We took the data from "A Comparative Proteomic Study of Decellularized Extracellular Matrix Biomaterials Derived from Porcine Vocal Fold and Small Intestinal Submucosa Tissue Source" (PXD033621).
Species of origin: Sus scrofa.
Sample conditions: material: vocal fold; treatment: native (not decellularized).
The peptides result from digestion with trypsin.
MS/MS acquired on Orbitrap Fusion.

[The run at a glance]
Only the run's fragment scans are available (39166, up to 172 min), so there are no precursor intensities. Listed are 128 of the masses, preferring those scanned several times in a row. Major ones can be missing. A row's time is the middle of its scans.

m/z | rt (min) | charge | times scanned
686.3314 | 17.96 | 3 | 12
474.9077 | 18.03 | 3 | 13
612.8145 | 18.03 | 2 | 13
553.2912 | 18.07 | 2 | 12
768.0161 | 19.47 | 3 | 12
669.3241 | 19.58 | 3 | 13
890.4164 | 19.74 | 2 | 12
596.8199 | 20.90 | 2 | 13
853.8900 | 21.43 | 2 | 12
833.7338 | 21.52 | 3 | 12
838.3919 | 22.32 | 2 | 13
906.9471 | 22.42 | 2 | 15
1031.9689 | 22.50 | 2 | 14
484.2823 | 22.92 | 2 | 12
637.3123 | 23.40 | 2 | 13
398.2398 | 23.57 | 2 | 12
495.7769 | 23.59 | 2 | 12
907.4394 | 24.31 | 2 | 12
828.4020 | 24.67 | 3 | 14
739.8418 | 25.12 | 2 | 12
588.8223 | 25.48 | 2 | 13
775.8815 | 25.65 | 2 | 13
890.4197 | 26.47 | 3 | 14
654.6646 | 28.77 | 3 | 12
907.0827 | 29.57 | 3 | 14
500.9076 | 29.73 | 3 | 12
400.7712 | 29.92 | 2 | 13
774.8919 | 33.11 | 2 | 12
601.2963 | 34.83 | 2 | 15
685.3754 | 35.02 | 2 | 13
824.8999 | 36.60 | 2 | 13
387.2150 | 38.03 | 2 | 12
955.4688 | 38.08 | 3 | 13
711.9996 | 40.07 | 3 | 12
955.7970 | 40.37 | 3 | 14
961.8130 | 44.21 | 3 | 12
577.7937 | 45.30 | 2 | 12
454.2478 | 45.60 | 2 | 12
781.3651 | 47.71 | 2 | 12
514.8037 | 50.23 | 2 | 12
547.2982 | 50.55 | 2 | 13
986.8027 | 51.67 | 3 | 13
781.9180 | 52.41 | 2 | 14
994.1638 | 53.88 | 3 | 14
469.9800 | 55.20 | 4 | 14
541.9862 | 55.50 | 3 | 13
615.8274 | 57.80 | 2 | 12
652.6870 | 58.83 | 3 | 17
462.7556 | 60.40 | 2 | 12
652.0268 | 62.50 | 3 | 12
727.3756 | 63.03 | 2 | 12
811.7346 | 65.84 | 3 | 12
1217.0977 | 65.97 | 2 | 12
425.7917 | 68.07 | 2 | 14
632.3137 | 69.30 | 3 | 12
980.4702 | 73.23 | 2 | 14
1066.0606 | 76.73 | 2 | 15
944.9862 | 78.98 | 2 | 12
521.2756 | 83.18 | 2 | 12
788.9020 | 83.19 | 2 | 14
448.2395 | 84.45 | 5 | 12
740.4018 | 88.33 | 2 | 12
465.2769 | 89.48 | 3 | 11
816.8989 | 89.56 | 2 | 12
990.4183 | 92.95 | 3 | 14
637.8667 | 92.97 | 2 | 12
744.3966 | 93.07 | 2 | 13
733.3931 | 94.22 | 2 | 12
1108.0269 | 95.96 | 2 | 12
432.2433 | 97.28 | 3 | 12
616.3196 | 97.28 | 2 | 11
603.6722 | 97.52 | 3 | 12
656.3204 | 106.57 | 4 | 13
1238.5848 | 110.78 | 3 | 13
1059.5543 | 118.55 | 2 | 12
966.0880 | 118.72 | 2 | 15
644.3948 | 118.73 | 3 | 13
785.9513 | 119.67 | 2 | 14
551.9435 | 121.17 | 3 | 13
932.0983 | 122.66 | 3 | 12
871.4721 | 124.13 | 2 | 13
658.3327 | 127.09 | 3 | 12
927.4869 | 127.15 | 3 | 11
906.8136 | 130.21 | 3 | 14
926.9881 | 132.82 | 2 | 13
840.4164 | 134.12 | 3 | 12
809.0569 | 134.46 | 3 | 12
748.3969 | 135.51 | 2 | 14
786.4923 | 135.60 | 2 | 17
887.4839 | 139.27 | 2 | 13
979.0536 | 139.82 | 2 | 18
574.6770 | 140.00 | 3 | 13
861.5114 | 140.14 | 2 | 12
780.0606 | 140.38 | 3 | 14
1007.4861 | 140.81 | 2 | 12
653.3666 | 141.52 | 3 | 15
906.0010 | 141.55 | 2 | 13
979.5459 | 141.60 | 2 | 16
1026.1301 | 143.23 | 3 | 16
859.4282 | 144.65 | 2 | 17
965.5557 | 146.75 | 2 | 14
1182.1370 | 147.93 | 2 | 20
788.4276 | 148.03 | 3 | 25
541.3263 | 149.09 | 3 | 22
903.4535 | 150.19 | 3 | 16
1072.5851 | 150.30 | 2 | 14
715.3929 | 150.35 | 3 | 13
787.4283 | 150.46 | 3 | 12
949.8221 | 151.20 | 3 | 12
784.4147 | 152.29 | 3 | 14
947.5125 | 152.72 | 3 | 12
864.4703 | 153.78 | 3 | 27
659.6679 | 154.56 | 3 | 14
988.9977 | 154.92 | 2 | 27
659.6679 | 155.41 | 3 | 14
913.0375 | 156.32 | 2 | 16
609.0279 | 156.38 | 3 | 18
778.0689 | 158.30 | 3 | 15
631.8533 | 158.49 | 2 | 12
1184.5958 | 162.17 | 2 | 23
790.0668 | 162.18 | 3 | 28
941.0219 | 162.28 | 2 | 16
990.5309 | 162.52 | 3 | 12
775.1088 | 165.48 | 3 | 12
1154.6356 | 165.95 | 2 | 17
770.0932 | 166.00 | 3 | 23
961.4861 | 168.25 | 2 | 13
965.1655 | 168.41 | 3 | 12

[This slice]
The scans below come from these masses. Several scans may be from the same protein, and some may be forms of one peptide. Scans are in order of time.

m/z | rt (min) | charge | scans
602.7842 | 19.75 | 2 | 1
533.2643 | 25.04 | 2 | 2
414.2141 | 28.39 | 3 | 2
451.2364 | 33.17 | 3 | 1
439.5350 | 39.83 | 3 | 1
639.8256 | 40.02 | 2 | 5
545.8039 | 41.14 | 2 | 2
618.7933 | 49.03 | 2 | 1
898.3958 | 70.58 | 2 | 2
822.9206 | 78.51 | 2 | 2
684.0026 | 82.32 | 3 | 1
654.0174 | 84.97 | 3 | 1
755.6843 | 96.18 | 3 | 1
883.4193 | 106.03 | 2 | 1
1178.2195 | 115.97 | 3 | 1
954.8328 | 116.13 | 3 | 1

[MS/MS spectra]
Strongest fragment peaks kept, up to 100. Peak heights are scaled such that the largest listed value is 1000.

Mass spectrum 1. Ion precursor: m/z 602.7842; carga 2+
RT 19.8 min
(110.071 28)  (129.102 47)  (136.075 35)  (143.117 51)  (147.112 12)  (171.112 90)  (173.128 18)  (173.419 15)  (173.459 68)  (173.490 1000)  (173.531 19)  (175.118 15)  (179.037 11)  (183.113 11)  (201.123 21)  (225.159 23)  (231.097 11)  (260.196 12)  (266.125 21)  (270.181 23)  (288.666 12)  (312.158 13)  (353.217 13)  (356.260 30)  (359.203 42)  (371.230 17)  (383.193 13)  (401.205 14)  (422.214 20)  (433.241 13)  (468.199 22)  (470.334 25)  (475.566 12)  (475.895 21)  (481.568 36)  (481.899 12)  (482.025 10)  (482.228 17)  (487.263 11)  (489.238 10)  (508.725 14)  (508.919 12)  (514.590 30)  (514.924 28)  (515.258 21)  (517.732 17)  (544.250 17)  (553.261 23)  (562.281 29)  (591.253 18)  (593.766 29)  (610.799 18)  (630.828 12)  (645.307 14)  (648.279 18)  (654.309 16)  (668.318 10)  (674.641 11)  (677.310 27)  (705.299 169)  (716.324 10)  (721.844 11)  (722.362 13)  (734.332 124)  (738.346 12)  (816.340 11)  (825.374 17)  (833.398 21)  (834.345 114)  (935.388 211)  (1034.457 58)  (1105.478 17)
Assigned peaks:
y1 +R	175.12
y3 +PS	359.20
y4 +Q	487.26
y5 +C(cm)	648.28
y6 +G	705.30
y7 +E	834.35
y8 +T	935.39
y8 2+	468.20
y9 +V	1034.46
y9 2+	517.73
y10 +A	1105.48
b2 +VA	171.11
b3 +V	270.18
b4 +T	371.23
y7-H2O	816.34
y9-H2O 2+	508.73
y10-H2O 2+	544.25
b4-H2O	353.22
a2	143.12
int. AVTE	401.21
Best match: VAVTEGC(cm)QPSR
Match confidence: 99%
Alternatives: none in contention
From: Filamin-B isoform 2 (A0A480YXA1)

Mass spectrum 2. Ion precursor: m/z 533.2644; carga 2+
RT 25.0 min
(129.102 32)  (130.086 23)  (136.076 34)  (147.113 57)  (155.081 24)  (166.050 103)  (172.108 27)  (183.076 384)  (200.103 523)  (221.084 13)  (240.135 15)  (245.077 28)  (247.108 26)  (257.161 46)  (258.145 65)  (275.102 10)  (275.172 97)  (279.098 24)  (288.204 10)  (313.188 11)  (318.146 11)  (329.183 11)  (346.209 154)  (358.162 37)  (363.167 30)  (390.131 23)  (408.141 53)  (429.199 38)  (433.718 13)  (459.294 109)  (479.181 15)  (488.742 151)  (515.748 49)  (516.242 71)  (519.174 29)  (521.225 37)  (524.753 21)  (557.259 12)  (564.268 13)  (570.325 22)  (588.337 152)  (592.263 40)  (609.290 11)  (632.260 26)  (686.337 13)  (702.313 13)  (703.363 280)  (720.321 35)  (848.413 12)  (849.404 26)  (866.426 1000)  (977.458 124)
Assigned peaks:
y1 +K	147.11
y2 +Q	275.17
y3 +A	346.21
y4 +L	459.29
y5 +E	588.34
y6 +D	703.36
y7 +Y	866.43
y7 2+	433.72
b2 +AQ	200.10
b3 +Y	363.17
b6 +DEL	720.32
y1-H2O	129.10
y1-NH3	130.09
y2-H2O	257.16
y2-NH3	258.15
y3-NH3	329.18
y5-H2O	570.33
y6-NH3	686.34
y7-H2O	848.41
y7-NH3	849.40
y8-NH3	977.46
y8-H2O 2+	488.74
b2-NH3	183.08
b6-H2O	702.31
a2	172.11
prec-NH3 2+	524.75
int. DE	245.08
int. YD	279.10
int. LAQ	313.19
int. DEL	358.16
int. YDE-H2O	390.13
int. YDE	408.14
int. DELA	429.20
int. YDEL	521.23
Y immonium	136.08
Best match: AQYDELAQK
Match confidence: 99%
Alternatives: none in contention
From: Keratin 18 (KRT18, A0A4X1WBK2) (or a close relative)

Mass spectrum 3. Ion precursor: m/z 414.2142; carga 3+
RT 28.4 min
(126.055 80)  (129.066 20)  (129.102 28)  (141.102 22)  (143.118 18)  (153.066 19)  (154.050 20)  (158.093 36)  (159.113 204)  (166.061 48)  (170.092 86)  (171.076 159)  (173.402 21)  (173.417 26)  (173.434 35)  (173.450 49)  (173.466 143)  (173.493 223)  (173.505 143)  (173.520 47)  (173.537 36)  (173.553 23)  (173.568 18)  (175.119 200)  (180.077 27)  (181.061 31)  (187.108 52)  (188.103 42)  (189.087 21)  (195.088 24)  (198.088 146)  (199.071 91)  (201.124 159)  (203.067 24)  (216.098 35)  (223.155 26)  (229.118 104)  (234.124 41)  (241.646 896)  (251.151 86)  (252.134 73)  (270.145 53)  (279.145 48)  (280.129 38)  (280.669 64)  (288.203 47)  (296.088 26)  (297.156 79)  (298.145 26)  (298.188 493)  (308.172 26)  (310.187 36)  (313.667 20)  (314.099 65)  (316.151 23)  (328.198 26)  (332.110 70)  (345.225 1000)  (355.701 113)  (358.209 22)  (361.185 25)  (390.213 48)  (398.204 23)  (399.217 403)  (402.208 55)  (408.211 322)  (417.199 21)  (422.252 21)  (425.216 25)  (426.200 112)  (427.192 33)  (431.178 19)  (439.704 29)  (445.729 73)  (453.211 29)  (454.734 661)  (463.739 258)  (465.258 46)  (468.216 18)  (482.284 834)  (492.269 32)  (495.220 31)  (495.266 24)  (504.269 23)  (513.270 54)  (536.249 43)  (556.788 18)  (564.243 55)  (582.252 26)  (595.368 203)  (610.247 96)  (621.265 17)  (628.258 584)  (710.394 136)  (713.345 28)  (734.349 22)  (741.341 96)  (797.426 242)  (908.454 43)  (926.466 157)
Assigned peaks:
y1 +R	175.12
y2 +L	288.20
y3 +G	345.23
y4 +H	482.28
y4 2+	241.65
y5 +I	595.37
y5 2+	298.19
y6 +D	710.39
y6 2+	355.70
y7 +S	797.43
y7 2+	399.22
y8 +E	926.47
y8 2+	463.74
y9 2+ +V	513.27
y10 2+ +S	556.79
b2 +QS	216.10
y1-NH3	158.09
y3-NH3	328.20
y4-NH3	465.26
y7-H2O 2+	390.21
y8-H2O	908.45
y8-H2O 2+	454.73
y9-H2O 2+	504.27
b2-H2O	198.09
b2-NH3	199.07
b3-H2O	297.16
b4-H2O	426.20
b6-H2O	628.26
b7-H2O	741.34
b8-H2O 2+	439.70
b9-H2O 2+	468.22
a2	188.10
prec-H2O 3+	408.21
int. SV-CO	159.11
int. SV	187.11
int. HG	195.09
int. VE-CO	201.12
int. SD	203.07
int. IH-CO	223.16
int. VE	229.12
int. IH	251.15
int. IHG	308.17
int. ESD-H2O	314.10
int. SVE	316.15
int. ESD	332.11
int. VESD	431.18
int. SDIH	453.21
Best match: QSVESDIHGLR
Match confidence: 99%
Alternatives: none in contention
From: Keratin 18 (KRT18, A0A4X1WBK2) (or a close relative)

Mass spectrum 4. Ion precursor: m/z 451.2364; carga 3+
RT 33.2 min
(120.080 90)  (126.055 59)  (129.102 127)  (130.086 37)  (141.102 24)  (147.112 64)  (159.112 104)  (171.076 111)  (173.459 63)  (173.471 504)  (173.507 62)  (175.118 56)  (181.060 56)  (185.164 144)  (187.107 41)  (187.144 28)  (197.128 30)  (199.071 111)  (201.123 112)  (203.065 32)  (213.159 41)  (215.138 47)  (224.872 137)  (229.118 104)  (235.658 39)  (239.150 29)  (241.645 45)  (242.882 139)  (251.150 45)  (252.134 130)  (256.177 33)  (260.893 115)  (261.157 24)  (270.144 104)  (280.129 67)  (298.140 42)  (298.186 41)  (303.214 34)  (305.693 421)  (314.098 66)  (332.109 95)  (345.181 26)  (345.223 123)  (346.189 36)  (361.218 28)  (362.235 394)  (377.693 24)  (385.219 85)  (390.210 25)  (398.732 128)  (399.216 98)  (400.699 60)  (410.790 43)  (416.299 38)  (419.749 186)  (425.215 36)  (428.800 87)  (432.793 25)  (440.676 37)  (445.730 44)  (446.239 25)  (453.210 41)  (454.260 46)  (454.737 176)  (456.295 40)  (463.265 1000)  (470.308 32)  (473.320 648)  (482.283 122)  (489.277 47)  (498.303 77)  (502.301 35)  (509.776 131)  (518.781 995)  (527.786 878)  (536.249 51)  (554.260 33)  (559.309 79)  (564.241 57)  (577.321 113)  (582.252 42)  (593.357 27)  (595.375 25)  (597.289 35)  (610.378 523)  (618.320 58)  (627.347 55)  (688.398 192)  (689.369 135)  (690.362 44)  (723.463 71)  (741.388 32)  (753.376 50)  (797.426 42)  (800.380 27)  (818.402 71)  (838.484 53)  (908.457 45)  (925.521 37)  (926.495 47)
Assigned peaks:
y1 +K	147.11
y2 +R	303.21
y3 +L	416.30
y4 +G	473.32
y5 +H	610.38
y5 2+	305.69
y6 +I	723.46
y6 2+	362.24
y7 +D	838.48
y7 2+	419.75
y8 +S	925.52
y8 2+	463.27
y9 2+ +E	527.79
y10 2+ +V	577.32
y10 3+	385.22
b2 +(pyro)-QS	199.07
b3 +V	298.14
y1-H2O	129.10
y1-NH3	130.09
y4-NH3	456.30
y5-NH3	593.36
y8-H2O 2+	454.26
y9-H2O 2+	518.78
b2-H2O	181.06
b3-H2O	280.13
a2	171.08
a3	270.14
int. SV-CO	159.11
int. SV	187.11
int. VE-CO	201.12
int. SD	203.07
int. VE	229.12
int. IH	251.15
int. ESD-H2O	314.10
int. ESD	332.11
int. SDIH	453.21
Best match: (pyro)-QSVESDIHGLRK
Match confidence: 99%
Alternatives: none in contention
From: Keratin 18 (KRT18, A0A4X1WBK2) (or a close relative)

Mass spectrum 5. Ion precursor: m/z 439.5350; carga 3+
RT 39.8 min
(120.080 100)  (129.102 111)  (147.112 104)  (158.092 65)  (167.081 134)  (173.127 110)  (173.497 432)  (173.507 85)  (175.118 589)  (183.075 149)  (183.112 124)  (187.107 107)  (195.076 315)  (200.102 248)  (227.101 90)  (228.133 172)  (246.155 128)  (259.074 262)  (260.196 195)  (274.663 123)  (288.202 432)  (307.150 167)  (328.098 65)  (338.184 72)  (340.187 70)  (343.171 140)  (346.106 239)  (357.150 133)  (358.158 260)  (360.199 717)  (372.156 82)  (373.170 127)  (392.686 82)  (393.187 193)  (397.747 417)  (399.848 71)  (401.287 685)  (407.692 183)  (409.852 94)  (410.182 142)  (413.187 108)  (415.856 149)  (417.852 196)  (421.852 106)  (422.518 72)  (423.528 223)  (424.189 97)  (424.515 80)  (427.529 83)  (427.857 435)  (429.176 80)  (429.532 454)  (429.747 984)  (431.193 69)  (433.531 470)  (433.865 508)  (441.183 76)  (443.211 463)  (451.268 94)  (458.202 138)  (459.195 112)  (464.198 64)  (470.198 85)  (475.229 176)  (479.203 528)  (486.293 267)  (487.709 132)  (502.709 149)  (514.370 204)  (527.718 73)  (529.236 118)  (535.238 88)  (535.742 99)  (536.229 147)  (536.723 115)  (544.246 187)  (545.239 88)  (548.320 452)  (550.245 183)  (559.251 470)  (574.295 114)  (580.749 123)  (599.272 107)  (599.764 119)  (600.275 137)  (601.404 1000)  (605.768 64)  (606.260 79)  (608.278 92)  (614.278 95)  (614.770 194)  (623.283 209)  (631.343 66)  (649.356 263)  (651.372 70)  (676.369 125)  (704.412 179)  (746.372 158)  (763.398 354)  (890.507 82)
Assigned peaks: -
Best match: unassigned

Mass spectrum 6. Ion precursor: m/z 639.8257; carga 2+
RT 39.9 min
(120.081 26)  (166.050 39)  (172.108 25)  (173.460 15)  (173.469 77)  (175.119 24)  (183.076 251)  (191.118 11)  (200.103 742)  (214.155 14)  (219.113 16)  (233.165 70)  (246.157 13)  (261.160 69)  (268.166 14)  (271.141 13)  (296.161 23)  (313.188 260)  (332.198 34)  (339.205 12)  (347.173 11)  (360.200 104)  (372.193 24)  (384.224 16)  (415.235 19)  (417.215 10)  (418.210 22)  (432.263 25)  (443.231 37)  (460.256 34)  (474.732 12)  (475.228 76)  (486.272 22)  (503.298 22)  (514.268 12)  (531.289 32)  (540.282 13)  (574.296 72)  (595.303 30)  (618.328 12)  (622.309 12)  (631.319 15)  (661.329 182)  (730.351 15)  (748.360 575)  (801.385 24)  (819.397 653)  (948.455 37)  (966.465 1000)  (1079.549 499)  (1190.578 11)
Assigned peaks:
y1 +R	175.12
y2 +A	246.16
y3 +N	360.20
y4 +D	475.23
y5 +V	574.30
y6 +S	661.33
y7 +S	748.36
y8 +A	819.40
y9 +F	966.47
y10 +I	1079.55
y10 2+	540.28
b2 +AQ	200.10
b3 +I	313.19
b4 +F	460.26
b5 +A	531.29
b6 +S	618.33
y7-H2O	730.35
y8-H2O	801.39
y9-H2O	948.46
y9-H2O 2+	474.73
y11-NH3	1190.58
y11-H2O 2+	595.30
b2-NH3	183.08
b3-NH3	296.16
b4-NH3	443.23
b5-NH3	514.27
a2	172.11
a4	432.26
a5	503.30
prec-NH3 2+	631.32
int. FA-CO	191.12
int. FA	219.11
int. IF-CO	233.17
int. IF	261.16
int. IFA	332.20
F immonium	120.08
Best match: AQIFASSVDNAR
Match confidence: 99%
Alternatives: none in contention
From: Keratin 18 (KRT18, A0A4X1WBK2) (or a close relative)

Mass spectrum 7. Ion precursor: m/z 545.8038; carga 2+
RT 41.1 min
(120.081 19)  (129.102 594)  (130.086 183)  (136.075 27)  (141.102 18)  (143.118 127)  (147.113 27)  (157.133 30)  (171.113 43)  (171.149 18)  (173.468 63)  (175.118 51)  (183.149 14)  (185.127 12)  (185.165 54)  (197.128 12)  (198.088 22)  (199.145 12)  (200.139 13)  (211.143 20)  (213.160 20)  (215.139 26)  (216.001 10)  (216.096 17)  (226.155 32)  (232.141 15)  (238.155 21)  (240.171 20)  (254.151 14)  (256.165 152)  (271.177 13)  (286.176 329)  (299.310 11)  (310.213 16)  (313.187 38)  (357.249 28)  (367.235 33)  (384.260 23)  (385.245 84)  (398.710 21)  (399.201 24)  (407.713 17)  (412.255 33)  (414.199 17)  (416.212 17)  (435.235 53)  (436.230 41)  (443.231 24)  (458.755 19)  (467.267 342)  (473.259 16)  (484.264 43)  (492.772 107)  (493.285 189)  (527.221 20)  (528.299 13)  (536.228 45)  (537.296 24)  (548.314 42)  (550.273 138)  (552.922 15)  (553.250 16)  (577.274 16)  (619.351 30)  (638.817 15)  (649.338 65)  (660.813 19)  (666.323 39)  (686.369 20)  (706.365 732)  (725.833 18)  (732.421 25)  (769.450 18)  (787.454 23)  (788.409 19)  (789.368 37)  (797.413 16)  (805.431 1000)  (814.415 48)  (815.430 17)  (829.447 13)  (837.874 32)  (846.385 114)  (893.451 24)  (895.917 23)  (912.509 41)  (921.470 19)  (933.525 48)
Assigned peaks: -
Best match: unidentified

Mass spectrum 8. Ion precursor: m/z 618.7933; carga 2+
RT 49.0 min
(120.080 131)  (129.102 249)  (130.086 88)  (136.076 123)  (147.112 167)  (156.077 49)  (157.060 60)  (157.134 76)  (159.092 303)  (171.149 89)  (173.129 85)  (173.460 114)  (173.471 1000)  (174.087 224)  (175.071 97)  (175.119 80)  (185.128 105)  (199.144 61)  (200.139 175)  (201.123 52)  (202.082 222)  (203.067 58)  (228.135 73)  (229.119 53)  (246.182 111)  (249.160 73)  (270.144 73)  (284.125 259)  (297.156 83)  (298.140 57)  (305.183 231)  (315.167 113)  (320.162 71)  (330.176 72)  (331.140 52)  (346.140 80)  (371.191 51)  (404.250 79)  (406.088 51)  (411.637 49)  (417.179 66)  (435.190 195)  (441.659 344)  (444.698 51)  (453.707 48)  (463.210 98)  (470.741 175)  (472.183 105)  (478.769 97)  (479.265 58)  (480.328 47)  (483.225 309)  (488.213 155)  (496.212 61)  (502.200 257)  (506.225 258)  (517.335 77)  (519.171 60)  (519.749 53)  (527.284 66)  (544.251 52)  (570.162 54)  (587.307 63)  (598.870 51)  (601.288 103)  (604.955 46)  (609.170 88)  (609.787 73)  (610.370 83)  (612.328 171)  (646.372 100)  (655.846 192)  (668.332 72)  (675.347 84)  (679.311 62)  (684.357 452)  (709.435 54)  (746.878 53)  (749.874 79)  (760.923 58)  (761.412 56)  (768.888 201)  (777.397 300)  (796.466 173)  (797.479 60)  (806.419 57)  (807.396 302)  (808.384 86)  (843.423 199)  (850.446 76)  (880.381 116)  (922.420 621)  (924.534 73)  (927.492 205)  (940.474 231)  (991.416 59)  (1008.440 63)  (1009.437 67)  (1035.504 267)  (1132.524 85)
Assigned peaks:
y1 +K	147.11
y3 +SA	305.18
y4 +V	404.25
y5 +I	517.34
y6 +E	646.37
y7 +C(cm)	807.40
y8 +D	922.42
y9 +L	1035.50
b2 +NS	202.08
b3 +L	315.17
y1-H2O	129.10
y1-NH3	130.09
y2-H2O	200.14
y2-NH3	201.12
b3-H2O	297.16
b3-NH3	298.14
a2	174.09
prec-H2O 2+	609.79
Best match: NSLDC(cm)EIVSAK
Match confidence: 99%
Alternatives: none in contention
From: Adenylyl cyclase-associated protein (A0A480VUQ3)

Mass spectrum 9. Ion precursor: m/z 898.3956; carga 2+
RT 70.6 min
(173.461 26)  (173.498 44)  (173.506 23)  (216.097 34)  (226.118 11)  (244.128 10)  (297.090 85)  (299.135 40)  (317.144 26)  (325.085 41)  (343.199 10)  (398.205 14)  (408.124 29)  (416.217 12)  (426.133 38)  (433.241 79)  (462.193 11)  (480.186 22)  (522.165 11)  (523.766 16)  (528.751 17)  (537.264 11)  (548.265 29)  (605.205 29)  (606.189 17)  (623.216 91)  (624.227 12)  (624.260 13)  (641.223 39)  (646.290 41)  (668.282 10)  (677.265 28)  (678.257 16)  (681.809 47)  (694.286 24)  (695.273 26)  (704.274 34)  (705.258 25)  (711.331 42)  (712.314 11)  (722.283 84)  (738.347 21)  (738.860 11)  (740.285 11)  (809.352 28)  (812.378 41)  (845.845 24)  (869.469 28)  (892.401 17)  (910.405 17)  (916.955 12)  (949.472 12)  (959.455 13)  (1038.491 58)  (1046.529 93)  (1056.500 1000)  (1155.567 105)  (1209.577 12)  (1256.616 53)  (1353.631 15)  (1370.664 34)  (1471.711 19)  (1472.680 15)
Assigned peaks:
y4	433.24
y5 +D	548.27
y6 +Y	711.33
y7 +T	812.38
y8 +F	959.46
y9 +P	1056.50
y9 2+	528.75
y10 +V	1155.57
y11 +T	1256.62
y12 +N	1370.66
y13 +T	1471.71
b2 +C(cm)Y	325.09
b3 +T	426.13
b5 +NT	641.22
b6 +V	740.29
y4-NH3	416.22
y9-H2O	1038.49
y12-NH3	1353.63
b3-H2O	408.12
b4-H2O	522.17
b5-H2O	623.22
b6-H2O	722.28
a2	297.09
int. TN	216.10
int. TNT-H2O	299.14
int. TNT	317.14
Best match: C(cm)YTNTVPFTYDGQTK
Match confidence: 99%
Alternatives: none in contention
From: Joining chain of multimeric IgA and IgM (JCHAIN, A0A8D0VP72)

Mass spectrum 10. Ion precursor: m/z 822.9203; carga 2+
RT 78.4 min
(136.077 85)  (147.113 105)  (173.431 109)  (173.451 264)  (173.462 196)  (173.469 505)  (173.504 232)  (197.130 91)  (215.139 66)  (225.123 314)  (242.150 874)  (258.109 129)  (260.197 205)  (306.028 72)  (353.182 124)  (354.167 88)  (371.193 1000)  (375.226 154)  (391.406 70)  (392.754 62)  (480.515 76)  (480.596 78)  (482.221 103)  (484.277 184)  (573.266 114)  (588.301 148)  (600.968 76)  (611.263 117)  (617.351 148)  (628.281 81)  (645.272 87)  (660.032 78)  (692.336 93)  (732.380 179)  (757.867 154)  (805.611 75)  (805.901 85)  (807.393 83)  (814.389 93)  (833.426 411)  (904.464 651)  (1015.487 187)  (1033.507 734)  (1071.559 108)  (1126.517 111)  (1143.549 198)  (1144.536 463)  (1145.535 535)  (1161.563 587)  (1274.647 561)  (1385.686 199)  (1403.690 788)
Assigned peaks:
y1 +K	147.11
y2 +L	260.20
y3 +D	375.23
y5 +EL	617.35
y6 +D	732.38
y7 +T	833.43
y8 +A	904.46
y9 +E	1033.51
y10 +Q	1161.56
y11 +L	1274.65
y12 +E	1403.69
b2 +LQ	242.15
b3 +E	371.19
b4 +L	484.28
y9-H2O	1015.49
y10-H2O	1143.55
y10-NH3	1144.54
y12-H2O	1385.69
y13-NH3 2+	757.87
b2-NH3	225.12
b3-H2O	353.18
b3-NH3	354.17
int. QE	258.11
y10-NH3 iso1	1145.54
Best match: LQELQEATDELDLK
Match confidence: 99%
Alternatives: none in contention
From: Dystrophin (DMD, Q5GN48)

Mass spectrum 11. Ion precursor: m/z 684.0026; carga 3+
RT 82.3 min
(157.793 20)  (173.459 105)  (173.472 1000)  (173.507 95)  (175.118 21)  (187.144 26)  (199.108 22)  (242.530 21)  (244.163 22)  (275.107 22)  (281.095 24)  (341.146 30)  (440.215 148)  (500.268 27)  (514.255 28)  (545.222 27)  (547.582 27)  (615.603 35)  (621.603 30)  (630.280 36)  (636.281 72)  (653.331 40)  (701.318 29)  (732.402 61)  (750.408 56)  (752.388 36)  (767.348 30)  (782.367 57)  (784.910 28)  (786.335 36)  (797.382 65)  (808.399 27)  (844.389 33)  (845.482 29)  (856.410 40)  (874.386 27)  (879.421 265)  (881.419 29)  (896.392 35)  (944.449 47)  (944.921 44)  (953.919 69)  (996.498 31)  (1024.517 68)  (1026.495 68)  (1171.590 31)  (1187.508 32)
Assigned peaks:
y6	653.33
y7 +E	782.37
y8 +P	879.42
y8 2+	440.22
y9 +F	1026.50
y10 +C(cm)	1187.51
y12 2+ +TI	701.32
b7	750.41
b9 +IC(cm)	1024.52
b10 +F	1171.59
y14-H2O 2+	797.38
b7-H2O	732.40
b8-H2O	845.48
a2	187.14
Best match: ITHSPLTIC(cm)FPEYTGANK
Match confidence: 90%
Alternatives: none in contention
From: Guanine nucleotide-binding protein G(i) subunit alpha-2 (GNAI2, Q06AS6)

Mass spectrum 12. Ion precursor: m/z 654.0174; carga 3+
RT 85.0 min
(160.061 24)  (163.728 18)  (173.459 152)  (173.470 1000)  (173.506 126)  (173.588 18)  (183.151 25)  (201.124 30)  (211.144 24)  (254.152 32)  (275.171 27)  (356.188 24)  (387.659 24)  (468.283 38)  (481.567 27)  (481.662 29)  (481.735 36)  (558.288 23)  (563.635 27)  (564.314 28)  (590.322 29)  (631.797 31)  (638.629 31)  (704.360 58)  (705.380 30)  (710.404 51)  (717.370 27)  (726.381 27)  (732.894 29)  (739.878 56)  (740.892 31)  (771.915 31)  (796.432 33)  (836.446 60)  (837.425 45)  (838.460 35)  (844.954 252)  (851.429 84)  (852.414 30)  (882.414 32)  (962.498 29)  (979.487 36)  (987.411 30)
Assigned peaks:
y2 +QK	275.17
y5 +SDI	590.32
y6 +N	704.36
y7 +F	851.43
y8 +Q	979.49
y12 2+	739.88
y13 2+ +L	796.43
y14 2+ +P	844.95
y14 3+	563.64
y8-NH3 2+	481.74
y14-NH3 2+	836.45
b3-H2O	254.15
int. PLKE	468.28
Best match: ASIPLKELEQFNSDIQK
Match confidence: 99%
Alternatives: none in contention
From: Dystrophin (DMD, Q5GN48)

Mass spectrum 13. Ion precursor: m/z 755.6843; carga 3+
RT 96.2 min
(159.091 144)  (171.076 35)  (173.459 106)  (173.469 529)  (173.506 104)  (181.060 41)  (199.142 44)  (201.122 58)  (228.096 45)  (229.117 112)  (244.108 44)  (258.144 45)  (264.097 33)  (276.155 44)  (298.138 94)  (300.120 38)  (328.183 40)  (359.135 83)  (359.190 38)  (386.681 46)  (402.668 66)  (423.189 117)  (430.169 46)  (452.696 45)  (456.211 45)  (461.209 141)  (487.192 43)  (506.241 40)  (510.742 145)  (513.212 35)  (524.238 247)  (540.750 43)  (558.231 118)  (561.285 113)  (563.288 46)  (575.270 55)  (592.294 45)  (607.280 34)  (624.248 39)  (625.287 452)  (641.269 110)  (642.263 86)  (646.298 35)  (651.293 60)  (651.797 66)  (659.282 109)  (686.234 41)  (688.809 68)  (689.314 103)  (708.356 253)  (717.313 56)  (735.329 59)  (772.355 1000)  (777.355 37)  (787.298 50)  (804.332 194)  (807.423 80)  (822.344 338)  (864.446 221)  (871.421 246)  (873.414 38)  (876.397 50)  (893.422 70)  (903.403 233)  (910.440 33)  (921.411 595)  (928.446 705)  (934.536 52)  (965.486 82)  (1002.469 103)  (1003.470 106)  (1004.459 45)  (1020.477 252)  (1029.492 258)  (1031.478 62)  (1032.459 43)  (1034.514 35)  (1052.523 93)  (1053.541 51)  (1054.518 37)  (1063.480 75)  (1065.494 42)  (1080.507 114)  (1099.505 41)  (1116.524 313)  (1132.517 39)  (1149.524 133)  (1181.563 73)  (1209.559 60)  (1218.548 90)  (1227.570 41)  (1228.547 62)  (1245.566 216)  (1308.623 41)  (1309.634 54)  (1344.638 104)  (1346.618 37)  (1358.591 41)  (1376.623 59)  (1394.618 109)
Assigned peaks:
y2 +EK	276.16
y3 +M(ox)	423.19
y4 +T	524.24
y5 +T	625.29
y6 +F	772.36
y6 2+	386.68
y7 +V	871.42
y8 +G	928.45
y9 +T	1029.49
y10 +S	1116.52
y11 +E	1245.57
y12 +V	1344.64
b2 +WG	244.11
b3 +D	359.14
b4 +A	430.17
b5 +G	487.19
b6 +A	558.23
b7 +T	659.28
b8 +Y	822.34
b9 +V	921.41
b10 +V	1020.48
b11 +E	1149.52
b14 +STG	1394.62
y2-H2O	258.14
y3-CH4SO	359.19
y5-CH4SO	561.29
y5-H2O	607.28
y6-CH4SO	708.36
y7-CH4SO	807.42
y8-CH4SO	864.45
y8-H2O	910.44
y8-NH3 2+	456.21
y9-H2O 2+	506.24
y10-CH4SO	1052.52
y10-NH3	1099.51
y11-CH4SO	1181.56
y11-NH3	1228.55
y20-NH3 2+	1031.48
b7-H2O	641.27
b8-H2O	804.33
b9-H2O	903.40
b10-H2O	1002.47
b12-H2O	1218.55
b14-H2O	1376.62
int. VV	199.14
int. VE-CO	201.12
int. VE	229.12
W immonium	159.09
b10-H2O iso1	1003.47
Best match: WGDAGATYVVESTGVFTTM(ox)EK
Match confidence: 95%
Alternatives: none in contention
From: Glyceraldehyde-3-phosphate dehydrogenase (GAPDH, P00355)

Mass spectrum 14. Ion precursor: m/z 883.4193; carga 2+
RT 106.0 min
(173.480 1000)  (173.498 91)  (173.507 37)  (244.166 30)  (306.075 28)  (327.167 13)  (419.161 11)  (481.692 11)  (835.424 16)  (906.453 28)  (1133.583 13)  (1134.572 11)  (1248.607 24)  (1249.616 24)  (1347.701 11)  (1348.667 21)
Assigned peaks:
y2 +PK	244.17
y7	835.42
y8 +A	906.45
y10 +NL	1133.58
y11 +D	1248.61
y12 +V	1347.70
b3 +SGC(cm)	306.08
b4 +I	419.16
y11 iso1	1249.62
Best match: SGC(cm)IVDNLAEFTVDPK
Match confidence: 90%
Alternatives: none in contention
From: Filamin-B isoform 2 (A0A480YXA1)

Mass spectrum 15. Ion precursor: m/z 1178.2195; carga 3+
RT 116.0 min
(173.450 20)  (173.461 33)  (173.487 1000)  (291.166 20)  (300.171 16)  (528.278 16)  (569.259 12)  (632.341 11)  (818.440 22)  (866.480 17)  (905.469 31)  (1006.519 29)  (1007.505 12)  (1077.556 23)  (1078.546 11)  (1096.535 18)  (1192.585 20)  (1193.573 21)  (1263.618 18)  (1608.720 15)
Assigned peaks:
y3 +GSK	291.17
y6 +NNL	632.34
y8 +SV	818.44
y9 +S	905.47
y10 +T	1006.52
y11 +A	1077.56
y12 +D	1192.59
y13 +A	1263.62
y16 +TDE	1608.72
b2 +WL	300.17
b4 +VE	528.28
b7 +PQI	866.48
b9 +DD	1096.54
b10 +P	1193.57
int. PQIDD	569.26
Best match: WLVEPQIDDPSSSLEEVTDEADATSSVNNLGSK
Match confidence: 90%
Alternatives: none in contention
From: Endonuclease domain-containing 1 protein (A0A8D0SAZ0)

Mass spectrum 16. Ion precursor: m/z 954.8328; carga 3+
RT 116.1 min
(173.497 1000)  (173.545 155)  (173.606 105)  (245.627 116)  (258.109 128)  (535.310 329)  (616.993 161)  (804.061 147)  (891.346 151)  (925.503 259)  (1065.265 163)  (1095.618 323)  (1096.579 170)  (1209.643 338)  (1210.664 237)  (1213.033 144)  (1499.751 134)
Assigned peaks:
y5	535.31
y8 +NYL	925.50
y10 +GL	1095.62
y11 +N	1209.64
Best match: LGELQALQSSLQEQQNGLNYLSTTVK
Match confidence: 60%
Alternatives: none in contention
From: Dystrophin (DMD, Q5GN48), if the peptide is right

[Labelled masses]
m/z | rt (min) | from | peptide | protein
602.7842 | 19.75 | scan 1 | VAVTEGC(cm)QPSR | Filamin-B isoform 2 (A0A480YXA1)
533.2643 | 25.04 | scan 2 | AQYDELAQK | KRT18 (or a close relative)
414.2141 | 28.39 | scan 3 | QSVESDIHGLR | KRT18 (or a close relative)
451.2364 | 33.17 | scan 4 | (pyro)-QSVESDIHGLRK | KRT18 (or a close relative)
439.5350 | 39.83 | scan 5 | unlabelled | -
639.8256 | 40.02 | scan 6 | AQIFASSVDNAR | KRT18 (or a close relative)
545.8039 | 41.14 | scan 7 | unlabelled | -
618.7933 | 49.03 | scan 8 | NSLDC(cm)EIVSAK | Adenylyl cyclase-associated protein (A0A480VUQ3)
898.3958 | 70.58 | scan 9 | C(cm)YTNTVPFTYDGQTK | JCHAIN
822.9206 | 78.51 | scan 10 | LQELQEATDELDLK | DMD
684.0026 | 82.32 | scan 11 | ITHSPLTIC(cm)FPEYTGANK | GNAI2
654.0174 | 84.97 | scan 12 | ASIPLKELEQFNSDIQK | DMD
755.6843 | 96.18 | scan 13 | WGDAGATYVVESTGVFTTM(ox)EK | GAPDH
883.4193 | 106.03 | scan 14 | SGC(cm)IVDNLAEFTVDPK | Filamin-B isoform 2 (A0A480YXA1)
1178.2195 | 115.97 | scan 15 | WLVEPQIDDPSSSLEEVTDEADATSSVNNLGSK | Endonuclease domain-containing 1 protein (A0A8D0SAZ0)
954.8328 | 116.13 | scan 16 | LGELQALQSSLQEQQNGLNYLSTTVK (uncertain) | DMD, if the peptide is right

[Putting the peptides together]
- Scans 1 and 14: 2 peptides of Filamin-B isoform 2 (A0A480YXA1). These scans cover residues 688-703 and 1368-1378 of its 2650 residues.
- Scans 2, 3, 4 and 6: 4 peptides of Keratin 18 (KRT18, A0A4X1WBK2). These scans cover residues 131-142, 169-180 and 247-255 of its 423 residues.
- Scans 10 and 12: 2 peptides of Dystrophin (DMD, Q5GN48). These scans cover residues 1772-1788 and 2925-2938 of its 3674 residues. Scan 16 may belong here too.